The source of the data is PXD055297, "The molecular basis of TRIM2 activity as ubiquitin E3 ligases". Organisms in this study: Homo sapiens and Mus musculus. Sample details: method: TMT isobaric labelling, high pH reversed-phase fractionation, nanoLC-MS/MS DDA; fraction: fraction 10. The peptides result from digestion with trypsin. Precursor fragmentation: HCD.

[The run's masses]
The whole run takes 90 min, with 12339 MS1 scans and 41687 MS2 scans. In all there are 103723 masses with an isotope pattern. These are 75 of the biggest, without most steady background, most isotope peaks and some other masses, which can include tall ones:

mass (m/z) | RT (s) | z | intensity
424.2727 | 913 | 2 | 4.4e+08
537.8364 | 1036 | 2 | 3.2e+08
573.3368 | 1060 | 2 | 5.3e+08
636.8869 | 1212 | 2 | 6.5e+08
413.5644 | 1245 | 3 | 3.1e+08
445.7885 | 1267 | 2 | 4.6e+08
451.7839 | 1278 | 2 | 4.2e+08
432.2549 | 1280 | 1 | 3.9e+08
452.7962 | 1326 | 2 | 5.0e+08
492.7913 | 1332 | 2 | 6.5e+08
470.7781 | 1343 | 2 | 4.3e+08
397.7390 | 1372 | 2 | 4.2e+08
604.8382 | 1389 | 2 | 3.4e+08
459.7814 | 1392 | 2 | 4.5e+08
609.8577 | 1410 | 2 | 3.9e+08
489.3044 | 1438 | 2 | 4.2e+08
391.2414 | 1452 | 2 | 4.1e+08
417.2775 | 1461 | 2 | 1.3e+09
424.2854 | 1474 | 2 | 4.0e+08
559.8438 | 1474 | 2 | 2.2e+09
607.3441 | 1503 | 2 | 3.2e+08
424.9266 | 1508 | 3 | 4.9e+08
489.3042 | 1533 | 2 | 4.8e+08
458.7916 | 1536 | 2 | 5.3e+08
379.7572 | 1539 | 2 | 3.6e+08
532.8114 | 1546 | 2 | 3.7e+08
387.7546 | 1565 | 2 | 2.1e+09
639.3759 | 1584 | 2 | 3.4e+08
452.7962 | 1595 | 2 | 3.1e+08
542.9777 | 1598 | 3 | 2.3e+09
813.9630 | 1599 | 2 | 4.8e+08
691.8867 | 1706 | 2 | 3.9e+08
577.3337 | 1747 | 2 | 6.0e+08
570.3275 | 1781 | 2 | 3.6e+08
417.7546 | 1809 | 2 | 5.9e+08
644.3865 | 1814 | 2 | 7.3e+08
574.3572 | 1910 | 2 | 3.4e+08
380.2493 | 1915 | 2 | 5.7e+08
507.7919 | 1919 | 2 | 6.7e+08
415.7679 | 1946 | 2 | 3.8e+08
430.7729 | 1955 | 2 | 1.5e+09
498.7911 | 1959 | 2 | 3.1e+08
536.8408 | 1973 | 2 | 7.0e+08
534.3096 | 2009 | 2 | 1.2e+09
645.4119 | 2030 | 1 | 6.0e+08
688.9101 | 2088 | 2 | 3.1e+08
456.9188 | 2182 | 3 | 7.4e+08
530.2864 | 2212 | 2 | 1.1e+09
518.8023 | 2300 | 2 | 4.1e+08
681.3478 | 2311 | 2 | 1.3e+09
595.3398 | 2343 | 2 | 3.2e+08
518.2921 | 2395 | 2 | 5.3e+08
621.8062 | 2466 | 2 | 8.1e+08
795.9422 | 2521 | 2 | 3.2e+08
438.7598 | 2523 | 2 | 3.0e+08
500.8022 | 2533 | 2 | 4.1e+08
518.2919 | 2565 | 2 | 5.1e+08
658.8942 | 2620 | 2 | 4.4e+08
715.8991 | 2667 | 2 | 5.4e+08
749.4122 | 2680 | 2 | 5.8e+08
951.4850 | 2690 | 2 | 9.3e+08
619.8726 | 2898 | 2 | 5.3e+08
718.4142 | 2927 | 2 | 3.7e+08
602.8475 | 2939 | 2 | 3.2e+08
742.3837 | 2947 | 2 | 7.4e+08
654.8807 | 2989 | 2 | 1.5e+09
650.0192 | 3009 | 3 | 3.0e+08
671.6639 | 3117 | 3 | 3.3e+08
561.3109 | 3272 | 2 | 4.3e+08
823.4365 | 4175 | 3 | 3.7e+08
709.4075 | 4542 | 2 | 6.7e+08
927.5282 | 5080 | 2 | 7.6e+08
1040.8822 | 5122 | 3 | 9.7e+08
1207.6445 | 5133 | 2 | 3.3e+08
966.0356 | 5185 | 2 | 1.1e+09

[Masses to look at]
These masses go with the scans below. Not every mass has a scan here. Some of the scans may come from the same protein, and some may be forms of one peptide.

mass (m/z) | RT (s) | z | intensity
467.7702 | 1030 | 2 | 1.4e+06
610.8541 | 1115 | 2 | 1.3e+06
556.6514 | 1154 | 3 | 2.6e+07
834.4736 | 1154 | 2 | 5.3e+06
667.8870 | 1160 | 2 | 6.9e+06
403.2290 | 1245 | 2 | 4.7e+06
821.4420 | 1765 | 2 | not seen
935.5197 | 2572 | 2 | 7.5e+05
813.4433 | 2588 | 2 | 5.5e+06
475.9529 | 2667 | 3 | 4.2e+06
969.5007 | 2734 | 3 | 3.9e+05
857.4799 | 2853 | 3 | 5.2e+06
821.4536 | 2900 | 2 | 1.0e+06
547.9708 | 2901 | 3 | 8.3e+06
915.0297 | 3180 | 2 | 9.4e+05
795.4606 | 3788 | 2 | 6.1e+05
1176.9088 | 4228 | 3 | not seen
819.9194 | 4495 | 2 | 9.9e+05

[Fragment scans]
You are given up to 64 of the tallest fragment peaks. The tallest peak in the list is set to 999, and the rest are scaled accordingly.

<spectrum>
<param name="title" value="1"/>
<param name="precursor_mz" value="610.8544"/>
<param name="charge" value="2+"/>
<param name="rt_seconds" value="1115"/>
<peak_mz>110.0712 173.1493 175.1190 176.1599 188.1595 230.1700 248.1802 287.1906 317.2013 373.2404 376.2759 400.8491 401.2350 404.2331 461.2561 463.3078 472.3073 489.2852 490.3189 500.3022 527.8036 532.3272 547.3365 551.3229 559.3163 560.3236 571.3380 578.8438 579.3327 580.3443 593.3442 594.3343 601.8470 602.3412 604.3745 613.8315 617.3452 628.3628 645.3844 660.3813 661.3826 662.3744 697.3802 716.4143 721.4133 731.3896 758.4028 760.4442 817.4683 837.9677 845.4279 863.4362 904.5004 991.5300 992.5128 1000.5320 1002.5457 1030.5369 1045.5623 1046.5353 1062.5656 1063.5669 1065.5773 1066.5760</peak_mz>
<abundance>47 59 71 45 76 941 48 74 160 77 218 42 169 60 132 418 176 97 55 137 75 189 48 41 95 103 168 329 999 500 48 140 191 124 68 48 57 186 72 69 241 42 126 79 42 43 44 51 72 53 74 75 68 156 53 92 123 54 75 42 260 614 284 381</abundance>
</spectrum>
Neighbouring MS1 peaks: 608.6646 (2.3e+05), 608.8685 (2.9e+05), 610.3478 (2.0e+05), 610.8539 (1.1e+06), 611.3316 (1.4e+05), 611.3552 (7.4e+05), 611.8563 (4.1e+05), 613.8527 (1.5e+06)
Hits:
- [TMT6plex]-SSGVGGGGGK[TMT6plex]: 0.99
From: Nuclear pore complex protein Nup153 (Nup153, E9Q3G8)
Explained peaks: {"y1+": 376.28, "y3+": 490.32, "y4+": 547.34, "y6+": 661.38, "y7+": 760.44, "y8+": 817.47, "y9+": 904.50, "b1+": 317.20, "b2+": 404.23, "b3+": 461.26, "b4+": 560.32, "b5+": 617.35, "b7+": 731.39, "b9+": 845.43, "y3-H2O+": 472.31, "a4+": 532.33, "precursor-H2O++": 601.85, "precursor-NH3++": 602.34, "cleaved tag": 230.17}

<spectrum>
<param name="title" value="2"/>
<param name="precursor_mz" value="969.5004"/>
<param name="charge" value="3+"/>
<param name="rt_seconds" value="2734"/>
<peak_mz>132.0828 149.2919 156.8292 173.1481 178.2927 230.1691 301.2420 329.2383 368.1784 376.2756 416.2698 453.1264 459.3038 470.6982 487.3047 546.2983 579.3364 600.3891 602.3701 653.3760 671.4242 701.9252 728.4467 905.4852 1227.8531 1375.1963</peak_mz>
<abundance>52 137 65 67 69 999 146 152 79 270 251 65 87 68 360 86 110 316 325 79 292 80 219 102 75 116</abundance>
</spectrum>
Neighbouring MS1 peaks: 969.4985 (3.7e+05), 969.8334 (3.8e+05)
Hits:
- [TMT6plex]-VSALAGPSSDDENEEESK[TMT6plex]PEK[TMT6plex] via the M+1 peak: 0.90
From: E3 ubiquitin-protein ligase HECTD1 (Hectd1, Q69ZR2)
Explained peaks: {"y1+": 376.28, "y3+": 602.37, "b1+": 329.24, "b2+": 416.27, "b3+": 487.30, "b4+": 600.39, "b5+": 671.42, "b6+": 728.45, "a1+": 301.24, "cleaved tag": 230.17}

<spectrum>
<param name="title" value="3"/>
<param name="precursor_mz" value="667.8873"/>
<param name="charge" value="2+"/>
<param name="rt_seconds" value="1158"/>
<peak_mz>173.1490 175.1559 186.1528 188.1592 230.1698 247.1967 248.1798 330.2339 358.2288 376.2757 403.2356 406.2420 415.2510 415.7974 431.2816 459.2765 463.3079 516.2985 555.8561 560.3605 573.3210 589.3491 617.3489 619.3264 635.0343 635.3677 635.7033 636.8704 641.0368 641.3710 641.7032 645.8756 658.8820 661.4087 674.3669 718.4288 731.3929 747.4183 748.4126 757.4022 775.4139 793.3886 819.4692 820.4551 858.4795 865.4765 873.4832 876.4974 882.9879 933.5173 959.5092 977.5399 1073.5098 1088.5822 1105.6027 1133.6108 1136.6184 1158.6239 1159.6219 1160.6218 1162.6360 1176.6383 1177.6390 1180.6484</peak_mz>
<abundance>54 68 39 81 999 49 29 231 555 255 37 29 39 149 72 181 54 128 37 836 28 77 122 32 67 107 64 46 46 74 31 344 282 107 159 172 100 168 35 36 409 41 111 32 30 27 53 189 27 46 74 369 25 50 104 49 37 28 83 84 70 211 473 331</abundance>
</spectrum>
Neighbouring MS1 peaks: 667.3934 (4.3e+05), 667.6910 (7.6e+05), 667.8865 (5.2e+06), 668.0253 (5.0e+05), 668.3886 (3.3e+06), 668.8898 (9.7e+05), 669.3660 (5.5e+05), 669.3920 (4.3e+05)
Hits:
- [TMT6plex]-QTGTGTPSK[TMT6plex]: 0.99
From: Nuclear pore complex protein Nup153 (Nup153, E9Q3G8)
Explained peaks: {"y1+": 376.28, "y2+": 463.31, "y3+": 560.36, "y4+": 661.41, "y5+": 718.43, "y7+": 876.50, "y8+": 977.54, "b1+": 358.23, "b2+": 459.28, "b3+": 516.30, "b4+": 617.35, "b5+": 674.37, "b6+": 775.41, "b6-H2O+": 757.40, "a1+": 330.23, "a2+": 431.28, "a4+": 589.35, "a6+": 747.42, "precursor-H2O++": 658.88, "cleaved tag": 230.17}

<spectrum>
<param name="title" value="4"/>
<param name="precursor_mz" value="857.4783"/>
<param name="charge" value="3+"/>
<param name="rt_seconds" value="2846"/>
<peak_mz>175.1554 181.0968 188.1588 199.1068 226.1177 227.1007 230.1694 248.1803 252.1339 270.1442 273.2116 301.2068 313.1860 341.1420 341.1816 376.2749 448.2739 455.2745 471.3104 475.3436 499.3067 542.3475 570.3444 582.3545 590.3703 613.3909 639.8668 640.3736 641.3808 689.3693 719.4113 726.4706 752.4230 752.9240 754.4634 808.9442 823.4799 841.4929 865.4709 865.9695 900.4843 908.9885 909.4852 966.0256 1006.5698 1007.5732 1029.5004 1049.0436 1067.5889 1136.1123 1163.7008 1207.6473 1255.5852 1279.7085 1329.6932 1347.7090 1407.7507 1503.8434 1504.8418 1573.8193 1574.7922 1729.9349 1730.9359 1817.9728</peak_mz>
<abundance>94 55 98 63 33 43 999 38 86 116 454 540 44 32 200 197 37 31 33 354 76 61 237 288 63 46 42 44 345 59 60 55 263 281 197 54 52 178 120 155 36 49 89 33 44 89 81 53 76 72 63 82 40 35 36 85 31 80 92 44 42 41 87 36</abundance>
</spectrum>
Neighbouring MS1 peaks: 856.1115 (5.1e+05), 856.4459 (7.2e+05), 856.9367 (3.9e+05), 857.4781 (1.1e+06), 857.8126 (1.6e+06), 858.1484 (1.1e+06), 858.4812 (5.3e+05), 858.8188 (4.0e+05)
Hits:
- [TMT6plex]-APTAALSPEPQDSK[TMT6plex]EDVK[TMT6plex]: 0.99
From: Scaffold attachment factor B1 (Safb, D3YXK2) (or a close relative)
Explained peaks: {"y1+": 376.27, "y2+": 475.34, "y3+": 590.37, "y4+": 719.41, "y6+": 1163.70, "y6++": 582.35, "y7++": 639.87, "y9+": 1503.84, "y9++": 752.42, "y11+": 1729.93, "y11++": 865.47, "y12++": 908.99, "b1+": 301.21, "b3+": 499.31, "b4+": 570.34, "b5+": 641.38, "b6+": 754.46, "b7+": 841.49, "b9+": 1067.59, "b7-H2O+": 823.48, "a1+": 273.21, "a3+": 471.31, "a4+": 542.35, "a6+": 726.47, "PT-H2O internal": 181.10, "PT internal": 199.11, "PQ internal": 226.12, "PE internal": 227.10, "PTA-H2O internal": 252.13, "PTA internal": 270.14, "PQD internal": 341.14, "PTAA internal": 341.18, "DSK[TMT6plex]E internal": 689.37, "cleaved tag": 230.17, "y7++ isotope": 640.37, "y9++ isotope": 752.92, "y11++ isotope": 865.97, "y12++ isotope": 909.49, "y9+ isotope": 1504.84}

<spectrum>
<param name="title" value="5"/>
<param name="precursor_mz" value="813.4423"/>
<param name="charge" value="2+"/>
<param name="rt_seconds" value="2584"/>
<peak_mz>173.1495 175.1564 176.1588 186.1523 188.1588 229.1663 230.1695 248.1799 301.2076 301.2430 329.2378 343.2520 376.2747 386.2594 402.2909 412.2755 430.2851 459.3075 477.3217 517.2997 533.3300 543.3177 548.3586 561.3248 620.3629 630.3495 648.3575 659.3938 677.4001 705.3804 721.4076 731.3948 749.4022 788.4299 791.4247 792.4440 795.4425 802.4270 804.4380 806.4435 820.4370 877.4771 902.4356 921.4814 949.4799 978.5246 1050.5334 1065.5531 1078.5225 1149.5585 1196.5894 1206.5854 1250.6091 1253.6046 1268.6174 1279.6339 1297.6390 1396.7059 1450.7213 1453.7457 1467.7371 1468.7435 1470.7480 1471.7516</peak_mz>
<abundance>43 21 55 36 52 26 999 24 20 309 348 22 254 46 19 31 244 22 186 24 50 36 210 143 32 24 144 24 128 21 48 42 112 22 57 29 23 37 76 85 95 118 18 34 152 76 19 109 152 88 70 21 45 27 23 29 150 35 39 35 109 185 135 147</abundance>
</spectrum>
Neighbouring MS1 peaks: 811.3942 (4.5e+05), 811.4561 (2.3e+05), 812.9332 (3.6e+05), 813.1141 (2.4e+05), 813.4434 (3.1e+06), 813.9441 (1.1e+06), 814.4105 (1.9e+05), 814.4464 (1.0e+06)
Hits:
- [TMT6plex]-VTMSTAEEATK[TMT6plex]: 0.99
From: Scaffold attachment factor B1 (Safb, D3YXK2)
Explained peaks: {"y1+": 376.27, "y2+": 477.32, "y3+": 548.36, "y4+": 677.40, "y5+": 806.44, "y6+": 877.48, "y7+": 978.52, "y8+": 1065.55, "y9+": 1196.59, "y10+": 1297.64, "b1+": 329.24, "b2+": 430.29, "b3+": 561.32, "b4+": 648.36, "b5+": 749.40, "b6+": 820.44, "b7+": 949.48, "b8+": 1078.52, "b9+": 1149.56, "b10+": 1250.61, "y2-H2O+": 459.31, "y4-H2O+": 659.39, "y5-H2O+": 788.43, "y10-H2O+": 1279.63, "b2-H2O+": 412.28, "b3-H2O+": 543.32, "b4-H2O+": 630.35, "b5-H2O+": 731.39, "b6-H2O+": 802.43, "a1+": 301.24, "a2+": 402.29, "a3+": 533.33, "a4+": 620.36, "a5+": 721.41, "a6+": 792.44, "a7+": 921.48, "a8+": 1050.53, "precursor-H2O++": 804.44, "cleaved tag": 230.17}

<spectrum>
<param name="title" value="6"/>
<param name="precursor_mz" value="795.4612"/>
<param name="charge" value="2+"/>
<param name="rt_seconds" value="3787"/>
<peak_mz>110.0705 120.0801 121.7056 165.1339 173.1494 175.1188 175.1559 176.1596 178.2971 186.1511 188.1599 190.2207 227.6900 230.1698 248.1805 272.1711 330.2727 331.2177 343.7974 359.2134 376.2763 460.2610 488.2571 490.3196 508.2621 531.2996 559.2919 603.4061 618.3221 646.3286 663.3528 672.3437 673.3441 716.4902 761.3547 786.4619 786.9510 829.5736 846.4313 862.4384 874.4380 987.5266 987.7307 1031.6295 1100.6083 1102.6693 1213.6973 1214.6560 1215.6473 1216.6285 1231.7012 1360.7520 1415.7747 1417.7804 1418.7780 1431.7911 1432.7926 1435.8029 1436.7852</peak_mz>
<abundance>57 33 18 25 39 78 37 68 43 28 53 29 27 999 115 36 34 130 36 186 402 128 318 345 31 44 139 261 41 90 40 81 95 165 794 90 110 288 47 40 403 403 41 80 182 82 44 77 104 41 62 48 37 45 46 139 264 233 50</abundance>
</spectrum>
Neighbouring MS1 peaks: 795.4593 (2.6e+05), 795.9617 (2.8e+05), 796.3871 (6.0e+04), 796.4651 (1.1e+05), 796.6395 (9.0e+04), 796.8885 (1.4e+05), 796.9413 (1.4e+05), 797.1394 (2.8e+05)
Hits:
- [TMT6plex]-EEASDLLLNK[TMT6plex]: 0.99
From: Unconventional myosin-Ie (Myo1e, E9Q634)
Explained peaks: {"y1+": 376.28, "y2+": 490.32, "y3+": 603.41, "y4+": 716.49, "y5+": 829.57, "y7+": 1031.63, "y8+": 1102.67, "y9+": 1231.70, "b1+": 359.21, "b2+": 488.26, "b3+": 559.29, "b4+": 646.33, "b5+": 761.35, "b6+": 874.44, "b7+": 987.53, "b8+": 1100.61, "b9+": 1214.66, "y9-H2O+": 1213.70, "a1+": 331.22, "a2+": 460.26, "a3+": 531.30, "precursor-H2O++": 786.46, "precursor-NH3++": 786.95, "cleaved tag": 230.17}

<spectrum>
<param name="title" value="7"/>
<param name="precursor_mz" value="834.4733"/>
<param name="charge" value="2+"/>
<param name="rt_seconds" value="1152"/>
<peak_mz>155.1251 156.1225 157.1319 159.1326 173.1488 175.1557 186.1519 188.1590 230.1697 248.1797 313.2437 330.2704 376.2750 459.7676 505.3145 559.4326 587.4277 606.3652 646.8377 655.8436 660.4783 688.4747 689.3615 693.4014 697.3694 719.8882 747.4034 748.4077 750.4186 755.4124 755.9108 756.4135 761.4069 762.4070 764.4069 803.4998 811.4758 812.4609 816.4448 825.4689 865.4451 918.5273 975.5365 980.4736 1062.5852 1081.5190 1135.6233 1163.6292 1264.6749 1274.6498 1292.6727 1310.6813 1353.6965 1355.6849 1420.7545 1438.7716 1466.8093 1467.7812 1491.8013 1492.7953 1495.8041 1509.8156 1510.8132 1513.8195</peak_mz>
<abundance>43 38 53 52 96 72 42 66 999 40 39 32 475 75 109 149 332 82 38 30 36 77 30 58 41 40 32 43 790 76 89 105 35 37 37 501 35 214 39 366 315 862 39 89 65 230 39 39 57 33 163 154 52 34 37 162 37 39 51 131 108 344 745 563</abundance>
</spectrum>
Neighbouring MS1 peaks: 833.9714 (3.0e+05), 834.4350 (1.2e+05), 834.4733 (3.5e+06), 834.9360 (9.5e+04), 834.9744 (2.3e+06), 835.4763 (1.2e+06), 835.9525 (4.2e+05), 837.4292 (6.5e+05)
Hits:
- [TMT6plex]-K[TMT6plex]TDDGSTEK[TMT6plex]: 0.99
From: Scaffold attachment factor B1 (Safb, D3YXK2)
Explained peaks: {"y1+": 376.28, "y2+": 505.31, "y3+": 606.37, "y4+": 693.40, "y5+": 750.42, "y6+": 865.45, "y7+": 980.47, "y8+": 1081.52, "b1+": 587.43, "b2+": 688.47, "b3+": 803.50, "b4+": 918.53, "b4++": 459.77, "b6+": 1062.59, "b7+": 1163.63, "b8+": 1292.67, "b8++": 646.84, "b8-H2O+": 1274.65, "a1+": 559.43, "a2+": 660.48, "a8+": 1264.67, "precursor-H2O++": 825.47, "cleaved tag": 230.17}

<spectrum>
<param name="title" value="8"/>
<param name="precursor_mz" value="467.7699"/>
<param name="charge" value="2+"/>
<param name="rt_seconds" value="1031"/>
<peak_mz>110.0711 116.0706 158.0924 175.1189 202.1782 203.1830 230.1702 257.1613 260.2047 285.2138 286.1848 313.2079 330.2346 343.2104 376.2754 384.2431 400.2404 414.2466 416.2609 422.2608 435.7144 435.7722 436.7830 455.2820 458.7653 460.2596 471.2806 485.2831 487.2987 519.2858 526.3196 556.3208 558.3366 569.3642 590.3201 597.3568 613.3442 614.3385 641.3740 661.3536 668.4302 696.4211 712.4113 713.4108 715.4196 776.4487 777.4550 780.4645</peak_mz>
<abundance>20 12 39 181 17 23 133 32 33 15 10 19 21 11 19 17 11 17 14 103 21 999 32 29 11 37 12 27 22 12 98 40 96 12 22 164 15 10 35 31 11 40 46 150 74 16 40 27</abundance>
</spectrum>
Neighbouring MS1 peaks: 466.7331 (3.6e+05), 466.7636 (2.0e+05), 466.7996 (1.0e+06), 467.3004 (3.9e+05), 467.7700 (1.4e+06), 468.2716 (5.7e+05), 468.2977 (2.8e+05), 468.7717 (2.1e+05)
Hits:
- [TMT6plex]-M[Oxidation]AAAAVR: 0.98
From: RNA 3'-terminal phosphate cyclase (RtcA, Q9D7H3)
Explained peaks: {"y1+": 175.12, "y4+": 416.26, "y5+": 487.30, "y6+": 558.34, "b4+": 590.32, "b5+": 661.35, "y1-NH3+": 158.09, "y2-NH3+": 257.16, "b2-CH4SO+": 384.24, "b3-CH4SO+": 455.28, "b4-CH4SO+": 526.32, "b5-CH4SO+": 597.36, "b6-CH4SO+": 696.42, "precursor-CH4SO++": 435.77, "precursor-H2O++": 458.77, "cleaved tag": 230.17}

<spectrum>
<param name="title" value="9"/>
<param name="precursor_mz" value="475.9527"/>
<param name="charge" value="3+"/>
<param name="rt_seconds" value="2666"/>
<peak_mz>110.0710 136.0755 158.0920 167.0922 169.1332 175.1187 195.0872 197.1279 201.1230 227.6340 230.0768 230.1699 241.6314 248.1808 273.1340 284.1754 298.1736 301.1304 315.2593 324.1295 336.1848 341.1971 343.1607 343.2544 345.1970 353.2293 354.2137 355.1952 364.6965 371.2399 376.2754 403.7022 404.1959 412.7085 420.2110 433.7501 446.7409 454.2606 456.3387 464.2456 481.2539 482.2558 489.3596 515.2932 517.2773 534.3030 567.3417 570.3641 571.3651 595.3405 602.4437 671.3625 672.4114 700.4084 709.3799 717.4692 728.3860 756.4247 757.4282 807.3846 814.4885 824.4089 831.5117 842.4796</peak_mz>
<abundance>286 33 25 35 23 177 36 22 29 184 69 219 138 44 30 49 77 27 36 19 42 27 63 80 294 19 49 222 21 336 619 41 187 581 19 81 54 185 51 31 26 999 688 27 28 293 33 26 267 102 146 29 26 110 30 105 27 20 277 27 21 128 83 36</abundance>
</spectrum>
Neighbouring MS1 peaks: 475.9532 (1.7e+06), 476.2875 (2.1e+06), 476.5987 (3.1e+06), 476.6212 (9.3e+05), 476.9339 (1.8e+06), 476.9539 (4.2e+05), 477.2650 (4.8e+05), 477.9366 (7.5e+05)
Hits:
- [TMT6plex]-DHINDIIK[TMT6plex]: 0.99
From: Ras GTPase-activating-like protein IQGAP1 (Iqgap1, Q9JKF1)
Explained peaks: {"y1+": 376.28, "y2+": 489.36, "y3+": 602.44, "y4+": 717.47, "y5+": 831.51, "b1+": 345.20, "b2+": 482.26, "b2++": 241.63, "b3+": 595.34, "b3++": 298.17, "b4+": 709.38, "b4++": 355.20, "b5+": 824.41, "b5++": 412.71, "y5-NH3+": 814.49, "b2-H2O+": 464.25, "b5-NH3+": 807.38, "b5-H2O++": 403.70, "b5-NH3++": 404.20, "b7-NH3++": 517.28, "a2+": 454.26, "a3+": 567.34, "ND internal": 230.08, "IND internal": 343.16, "immonium H": 110.07, "cleaved tag": 230.17}

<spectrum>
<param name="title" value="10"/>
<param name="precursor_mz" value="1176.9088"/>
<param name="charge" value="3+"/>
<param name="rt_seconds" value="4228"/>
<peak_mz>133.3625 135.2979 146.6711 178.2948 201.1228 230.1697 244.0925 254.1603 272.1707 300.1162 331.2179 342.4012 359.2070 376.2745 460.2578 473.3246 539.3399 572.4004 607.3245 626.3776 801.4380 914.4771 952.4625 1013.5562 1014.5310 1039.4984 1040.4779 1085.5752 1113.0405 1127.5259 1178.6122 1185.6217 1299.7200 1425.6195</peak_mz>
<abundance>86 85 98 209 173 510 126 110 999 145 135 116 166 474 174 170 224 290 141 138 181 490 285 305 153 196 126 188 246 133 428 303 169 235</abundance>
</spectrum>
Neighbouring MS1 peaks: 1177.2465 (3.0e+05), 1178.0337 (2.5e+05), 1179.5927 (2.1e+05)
Hits:
- [TMT6plex]-TEFSGSNSSSETVLSSSAQDITAVNSSSYK[TMT6plex]: 0.90
From: Nuclear pore complex protein Nup153 (Nup153, E9Q3G8)
Explained peaks: {"y1+": 376.27, "y2+": 539.34, "y3+": 626.38, "y6+": 914.48, "y7+": 1013.56, "y9+": 1185.62, "b1+": 331.22, "b2+": 460.26, "b3+": 607.32, "b7+": 952.46, "b8+": 1039.50, "y19-NH3++": 1085.58, "b12-H2O+": 1425.62, "TV internal": 201.12, "QD internal": 244.09, "cleaved tag": 230.17}

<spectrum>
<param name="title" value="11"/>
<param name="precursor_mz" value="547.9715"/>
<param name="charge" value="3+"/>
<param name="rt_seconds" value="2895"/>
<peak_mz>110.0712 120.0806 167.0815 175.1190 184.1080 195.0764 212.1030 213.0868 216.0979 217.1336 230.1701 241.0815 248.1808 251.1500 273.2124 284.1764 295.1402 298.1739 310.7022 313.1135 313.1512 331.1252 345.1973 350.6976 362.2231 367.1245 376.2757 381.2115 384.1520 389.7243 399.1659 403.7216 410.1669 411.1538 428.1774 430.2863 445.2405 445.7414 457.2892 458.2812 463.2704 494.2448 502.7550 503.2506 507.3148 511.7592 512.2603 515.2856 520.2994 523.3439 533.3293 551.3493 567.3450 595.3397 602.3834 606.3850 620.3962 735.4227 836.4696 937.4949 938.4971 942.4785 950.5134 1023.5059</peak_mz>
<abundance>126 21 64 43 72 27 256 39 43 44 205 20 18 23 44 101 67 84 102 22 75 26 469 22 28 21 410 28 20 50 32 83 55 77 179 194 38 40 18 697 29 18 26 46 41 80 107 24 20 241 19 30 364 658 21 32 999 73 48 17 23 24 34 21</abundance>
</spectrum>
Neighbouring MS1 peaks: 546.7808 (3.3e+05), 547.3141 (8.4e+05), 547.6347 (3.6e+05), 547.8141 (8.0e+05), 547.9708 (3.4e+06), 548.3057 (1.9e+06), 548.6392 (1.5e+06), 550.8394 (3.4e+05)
Hits:
- [TMT6plex]-DLHPNTDPFK[TMT6plex]: 0.99
From: Cadherin-13 (Cdh13, Q9WTR5)
Explained peaks: {"y1+": 376.28, "y2+": 523.34, "y3+": 620.40, "y3++": 310.70, "y4+": 735.42, "y5+": 836.47, "y6+": 950.51, "b1+": 345.20, "b2+": 458.28, "b3+": 595.34, "b3++": 298.17, "b5++": 403.72, "b7++": 511.76, "y3-H2O+": 602.38, "y7-H2O++": 515.29, "b6-H2O++": 445.24, "b7-H2O++": 502.76, "b7-NH3++": 503.25, "a2+": 430.29, "a3+": 567.35, "PN-CO internal": 184.11, "PN internal": 212.10, "DP internal": 213.09, "NT internal": 216.10, "LH internal": 251.15, "PNT-H2O internal": 295.14, "NTD-H2O internal": 313.11, "PNT internal": 313.15, "NTD internal": 331.13, "PNTD internal": 428.18, "immonium H": 110.07, "immonium F": 120.08, "cleaved tag": 230.17, "b6-H2O++ isotope": 445.74}

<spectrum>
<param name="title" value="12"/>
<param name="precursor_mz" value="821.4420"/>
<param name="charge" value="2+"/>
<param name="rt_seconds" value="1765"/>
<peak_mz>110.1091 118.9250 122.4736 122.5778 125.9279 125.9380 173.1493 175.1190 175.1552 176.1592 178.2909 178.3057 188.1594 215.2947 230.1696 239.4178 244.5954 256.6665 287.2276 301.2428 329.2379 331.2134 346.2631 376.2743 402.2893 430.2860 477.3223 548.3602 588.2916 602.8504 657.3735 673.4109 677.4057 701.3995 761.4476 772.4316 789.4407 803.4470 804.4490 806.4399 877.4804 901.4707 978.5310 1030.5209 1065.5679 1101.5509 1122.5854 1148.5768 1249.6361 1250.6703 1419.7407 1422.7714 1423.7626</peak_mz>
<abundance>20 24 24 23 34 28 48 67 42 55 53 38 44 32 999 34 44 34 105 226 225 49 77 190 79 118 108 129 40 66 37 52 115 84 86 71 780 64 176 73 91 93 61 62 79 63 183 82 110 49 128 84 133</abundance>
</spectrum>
Relative to scan 5, this peptide measures about 16.00 Da heavier. Shared peaks include that scan's y1+, y2+, y3+, y4+, y5+, y6+, y7+ and y8+.
Hits:
- [TMT6plex]-VTM[Oxidation]STAEEATK[TMT6plex]: 0.99
From: Scaffold attachment factor B1 (Safb, D3YXK2)
Explained peaks: {"y1+": 376.27, "y2+": 477.32, "y3+": 548.36, "y4+": 677.41, "y5+": 806.44, "y6+": 877.48, "y7+": 978.53, "y8+": 1065.57, "b1+": 329.24, "b2+": 430.29, "b5-CH4SO+": 701.40, "b8-CH4SO+": 1030.52, "a1+": 301.24, "a2+": 402.29, "precursor-CH4SO++": 789.44, "cleaved tag": 230.17}

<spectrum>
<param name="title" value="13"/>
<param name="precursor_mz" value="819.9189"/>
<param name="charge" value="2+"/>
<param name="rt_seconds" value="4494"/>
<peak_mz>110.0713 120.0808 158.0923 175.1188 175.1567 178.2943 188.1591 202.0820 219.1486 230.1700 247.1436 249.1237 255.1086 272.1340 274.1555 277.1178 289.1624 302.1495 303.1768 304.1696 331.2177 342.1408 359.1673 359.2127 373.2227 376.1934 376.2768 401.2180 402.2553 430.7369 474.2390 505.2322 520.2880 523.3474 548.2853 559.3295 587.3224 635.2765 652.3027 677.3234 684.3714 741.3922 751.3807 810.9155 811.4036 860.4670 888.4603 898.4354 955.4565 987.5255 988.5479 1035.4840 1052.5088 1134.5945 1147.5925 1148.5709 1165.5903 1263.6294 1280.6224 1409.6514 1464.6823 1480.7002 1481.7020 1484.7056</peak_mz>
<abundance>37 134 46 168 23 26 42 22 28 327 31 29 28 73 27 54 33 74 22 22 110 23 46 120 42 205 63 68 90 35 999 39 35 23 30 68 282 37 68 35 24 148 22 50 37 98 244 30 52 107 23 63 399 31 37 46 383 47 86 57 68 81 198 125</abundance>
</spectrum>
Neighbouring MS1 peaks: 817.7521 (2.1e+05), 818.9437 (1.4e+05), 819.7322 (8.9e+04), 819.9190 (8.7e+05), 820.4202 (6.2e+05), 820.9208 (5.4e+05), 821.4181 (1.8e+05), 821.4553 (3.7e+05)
Hits:
- [TMT6plex]-EDLPGFVFESNR: 0.99
From: E3 ubiquitin-protein ligase HECTD1 (Hectd1, Q69ZR2)
Explained peaks: {"y1+": 175.12, "y2+": 289.16, "y3+": 376.19, "y4+": 505.23, "y5+": 652.30, "y6+": 751.38, "y7+": 898.44, "y8+": 955.46, "y9+": 1052.51, "y10+": 1165.59, "y11+": 1280.62, "b1+": 359.21, "b2+": 474.24, "b3+": 587.32, "b4+": 684.37, "b5+": 741.39, "b6+": 888.46, "b7+": 987.53, "b8+": 1134.59, "b9+": 1263.63, "y1-NH3+": 158.09, "y2-NH3+": 272.13, "y3-NH3+": 359.17, "y5-NH3+": 635.28, "y9-NH3+": 1035.48, "y10-H2O+": 1147.59, "y10-NH3+": 1148.57, "a1+": 331.22, "a3+": 559.33, "a6+": 860.47, "precursor-H2O++": 810.92, "precursor-NH3++": 811.40, "SN internal": 202.08, "FV-CO internal": 219.15, "FV internal": 247.14, "FE-CO internal": 249.12, "FE internal": 277.12, "PGF internal": 302.15, "PGFV internal": 401.22, "PGFVF internal": 548.29, "PGFVFE internal": 677.32, "immonium F": 120.08, "cleaved tag": 230.17}

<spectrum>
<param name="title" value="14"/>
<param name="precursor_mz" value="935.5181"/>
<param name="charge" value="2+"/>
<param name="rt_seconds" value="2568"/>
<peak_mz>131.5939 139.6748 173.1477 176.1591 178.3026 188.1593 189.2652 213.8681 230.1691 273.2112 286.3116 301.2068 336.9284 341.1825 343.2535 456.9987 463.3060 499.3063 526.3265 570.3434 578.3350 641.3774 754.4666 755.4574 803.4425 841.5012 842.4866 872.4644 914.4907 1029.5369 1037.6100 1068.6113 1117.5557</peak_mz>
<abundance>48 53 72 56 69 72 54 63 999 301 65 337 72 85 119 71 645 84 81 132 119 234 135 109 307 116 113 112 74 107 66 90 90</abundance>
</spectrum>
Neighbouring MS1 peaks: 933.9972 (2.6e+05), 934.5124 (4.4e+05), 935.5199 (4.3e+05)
Relative to scan 4, the neutral mass is about 700.39 Da lighter. Shared peaks include that scan's b1+, b3+, b4+, b5+, b6+ and b7+. Moved by the same mass: scan 4's y6+ to 463.31 (y2+ here), y9+ to 803.44 (y5+ here), y11+ to 1029.54 (y7+ here).
Hits:
- [TMT6plex]-APTAALSPEPQDSK[TMT6plex]: 0.99
From: Scaffold attachment factor B1 (Safb, D3YXK2) (or a close relative)
Explained peaks: {"y2+": 463.31, "y3+": 578.34, "y5+": 803.44, "y7+": 1029.54, "b1+": 301.21, "b3+": 499.31, "b4+": 570.34, "b5+": 641.38, "b6+": 754.47, "b7+": 841.50, "a1+": 273.21, "PTAA internal": 341.18, "cleaved tag": 230.17}

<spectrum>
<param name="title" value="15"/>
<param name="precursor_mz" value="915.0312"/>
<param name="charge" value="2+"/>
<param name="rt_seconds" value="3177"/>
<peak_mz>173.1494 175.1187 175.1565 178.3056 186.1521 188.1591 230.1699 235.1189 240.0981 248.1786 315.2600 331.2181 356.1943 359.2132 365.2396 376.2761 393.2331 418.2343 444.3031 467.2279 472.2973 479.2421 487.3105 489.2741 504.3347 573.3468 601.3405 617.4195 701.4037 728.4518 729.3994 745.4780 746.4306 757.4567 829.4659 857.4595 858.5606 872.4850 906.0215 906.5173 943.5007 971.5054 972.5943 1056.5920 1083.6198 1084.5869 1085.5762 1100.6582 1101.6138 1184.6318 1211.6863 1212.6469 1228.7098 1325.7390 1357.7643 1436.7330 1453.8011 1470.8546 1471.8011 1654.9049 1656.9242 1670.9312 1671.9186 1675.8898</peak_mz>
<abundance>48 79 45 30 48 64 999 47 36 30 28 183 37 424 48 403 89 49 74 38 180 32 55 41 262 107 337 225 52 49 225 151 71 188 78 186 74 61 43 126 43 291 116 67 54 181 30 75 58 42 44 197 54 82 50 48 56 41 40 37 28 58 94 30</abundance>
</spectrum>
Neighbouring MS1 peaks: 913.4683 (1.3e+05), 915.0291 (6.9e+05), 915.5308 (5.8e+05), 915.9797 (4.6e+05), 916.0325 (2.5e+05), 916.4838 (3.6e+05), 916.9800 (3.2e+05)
Hits:
- [TMT6plex]-ELEQQNLQLQK[TMT6plex]: 0.99
From: Cingulin (Cgn, P59242)
Explained peaks: {"y1+": 376.28, "y2+": 504.33, "y3+": 617.42, "y4+": 745.48, "y5+": 858.56, "y6+": 972.59, "y7+": 1100.66, "y8+": 1228.71, "y9+": 1357.76, "y10+": 1470.85, "b1+": 359.21, "b2+": 472.30, "b3+": 601.34, "b4+": 729.40, "b5+": 857.46, "b6+": 971.51, "b7+": 1084.59, "b8+": 1212.65, "b9+": 1325.74, "b10+": 1453.80, "y2-NH3+": 487.31, "y4-NH3+": 728.45, "y8-NH3+": 1211.69, "a1+": 331.22, "a2+": 444.30, "a3+": 573.35, "a4+": 701.40, "a5+": 829.47, "a6+": 943.50, "a7+": 1056.59, "precursor-H2O++": 906.02, "precursor-NH3++": 906.52, "QNL internal": 356.19, "cleaved tag": 230.17}

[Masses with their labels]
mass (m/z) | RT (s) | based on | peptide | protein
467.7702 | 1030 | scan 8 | [TMT6plex]-M[Oxidation]AAAAVR | RtcA
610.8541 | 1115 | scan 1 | [TMT6plex]-SSGVGGGGGK[TMT6plex] | Nup153
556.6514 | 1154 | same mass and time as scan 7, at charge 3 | [TMT6plex]-K[TMT6plex]TDDGSTEK[TMT6plex] | Safb
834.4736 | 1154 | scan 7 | [TMT6plex]-K[TMT6plex]TDDGSTEK[TMT6plex] | Safb
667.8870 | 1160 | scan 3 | [TMT6plex]-QTGTGTPSK[TMT6plex] | Nup153
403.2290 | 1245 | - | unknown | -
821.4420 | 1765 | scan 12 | [TMT6plex]-VTM[Oxidation]STAEEATK[TMT6plex] | Safb
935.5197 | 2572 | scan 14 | [TMT6plex]-APTAALSPEPQDSK[TMT6plex] | Safb (or a close relative)
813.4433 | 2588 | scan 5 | [TMT6plex]-VTMSTAEEATK[TMT6plex] | Safb
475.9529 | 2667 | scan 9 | [TMT6plex]-DHINDIIK[TMT6plex] | Iqgap1
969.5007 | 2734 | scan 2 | [TMT6plex]-VSALAGPSSDDENEEESK[TMT6plex]PEK[TMT6plex] via the M+1 peak | Hectd1
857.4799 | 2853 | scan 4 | [TMT6plex]-APTAALSPEPQDSK[TMT6plex]EDVK[TMT6plex] | Safb (or a close relative)
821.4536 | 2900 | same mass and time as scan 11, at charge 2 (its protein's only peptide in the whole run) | [TMT6plex]-DLHPNTDPFK[TMT6plex] | Cdh13 (rests on one peptide)
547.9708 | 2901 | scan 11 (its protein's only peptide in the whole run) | [TMT6plex]-DLHPNTDPFK[TMT6plex] | Cdh13 (rests on one peptide)
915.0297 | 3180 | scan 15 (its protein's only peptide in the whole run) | [TMT6plex]-ELEQQNLQLQK[TMT6plex] | Cgn (rests on one peptide)
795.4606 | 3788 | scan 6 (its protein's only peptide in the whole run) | [TMT6plex]-EEASDLLLNK[TMT6plex] | Myo1e (rests on one peptide)
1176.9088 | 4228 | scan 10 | [TMT6plex]-TEFSGSNSSSETVLSSSAQDITAVNSSSYK[TMT6plex] | Nup153
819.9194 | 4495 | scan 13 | [TMT6plex]-EDLPGFVFESNR | Hectd1

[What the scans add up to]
- Scans 1, 3 and 10: 3 peptides of Nuclear pore complex protein Nup153 (Nup153, E9Q3G8). These scans cover residues 438-447, 554-583 and 690-698 of its 1462 residues.
- Scans 2 and 13: 2 peptides of E3 ubiquitin-protein ligase HECTD1 (Hectd1, Q69ZR2). These scans cover residues 625-645 and 784-795 of its 2618 residues.
- Scans 4, 5, 7, 12 and 14: 4 peptides of Scaffold attachment factor B1 (Safb, D3YXK2). These scans cover residues 360-377, 474-484 and 549-557 of its 937 residues. 2 of the peptides could also come from a close relative.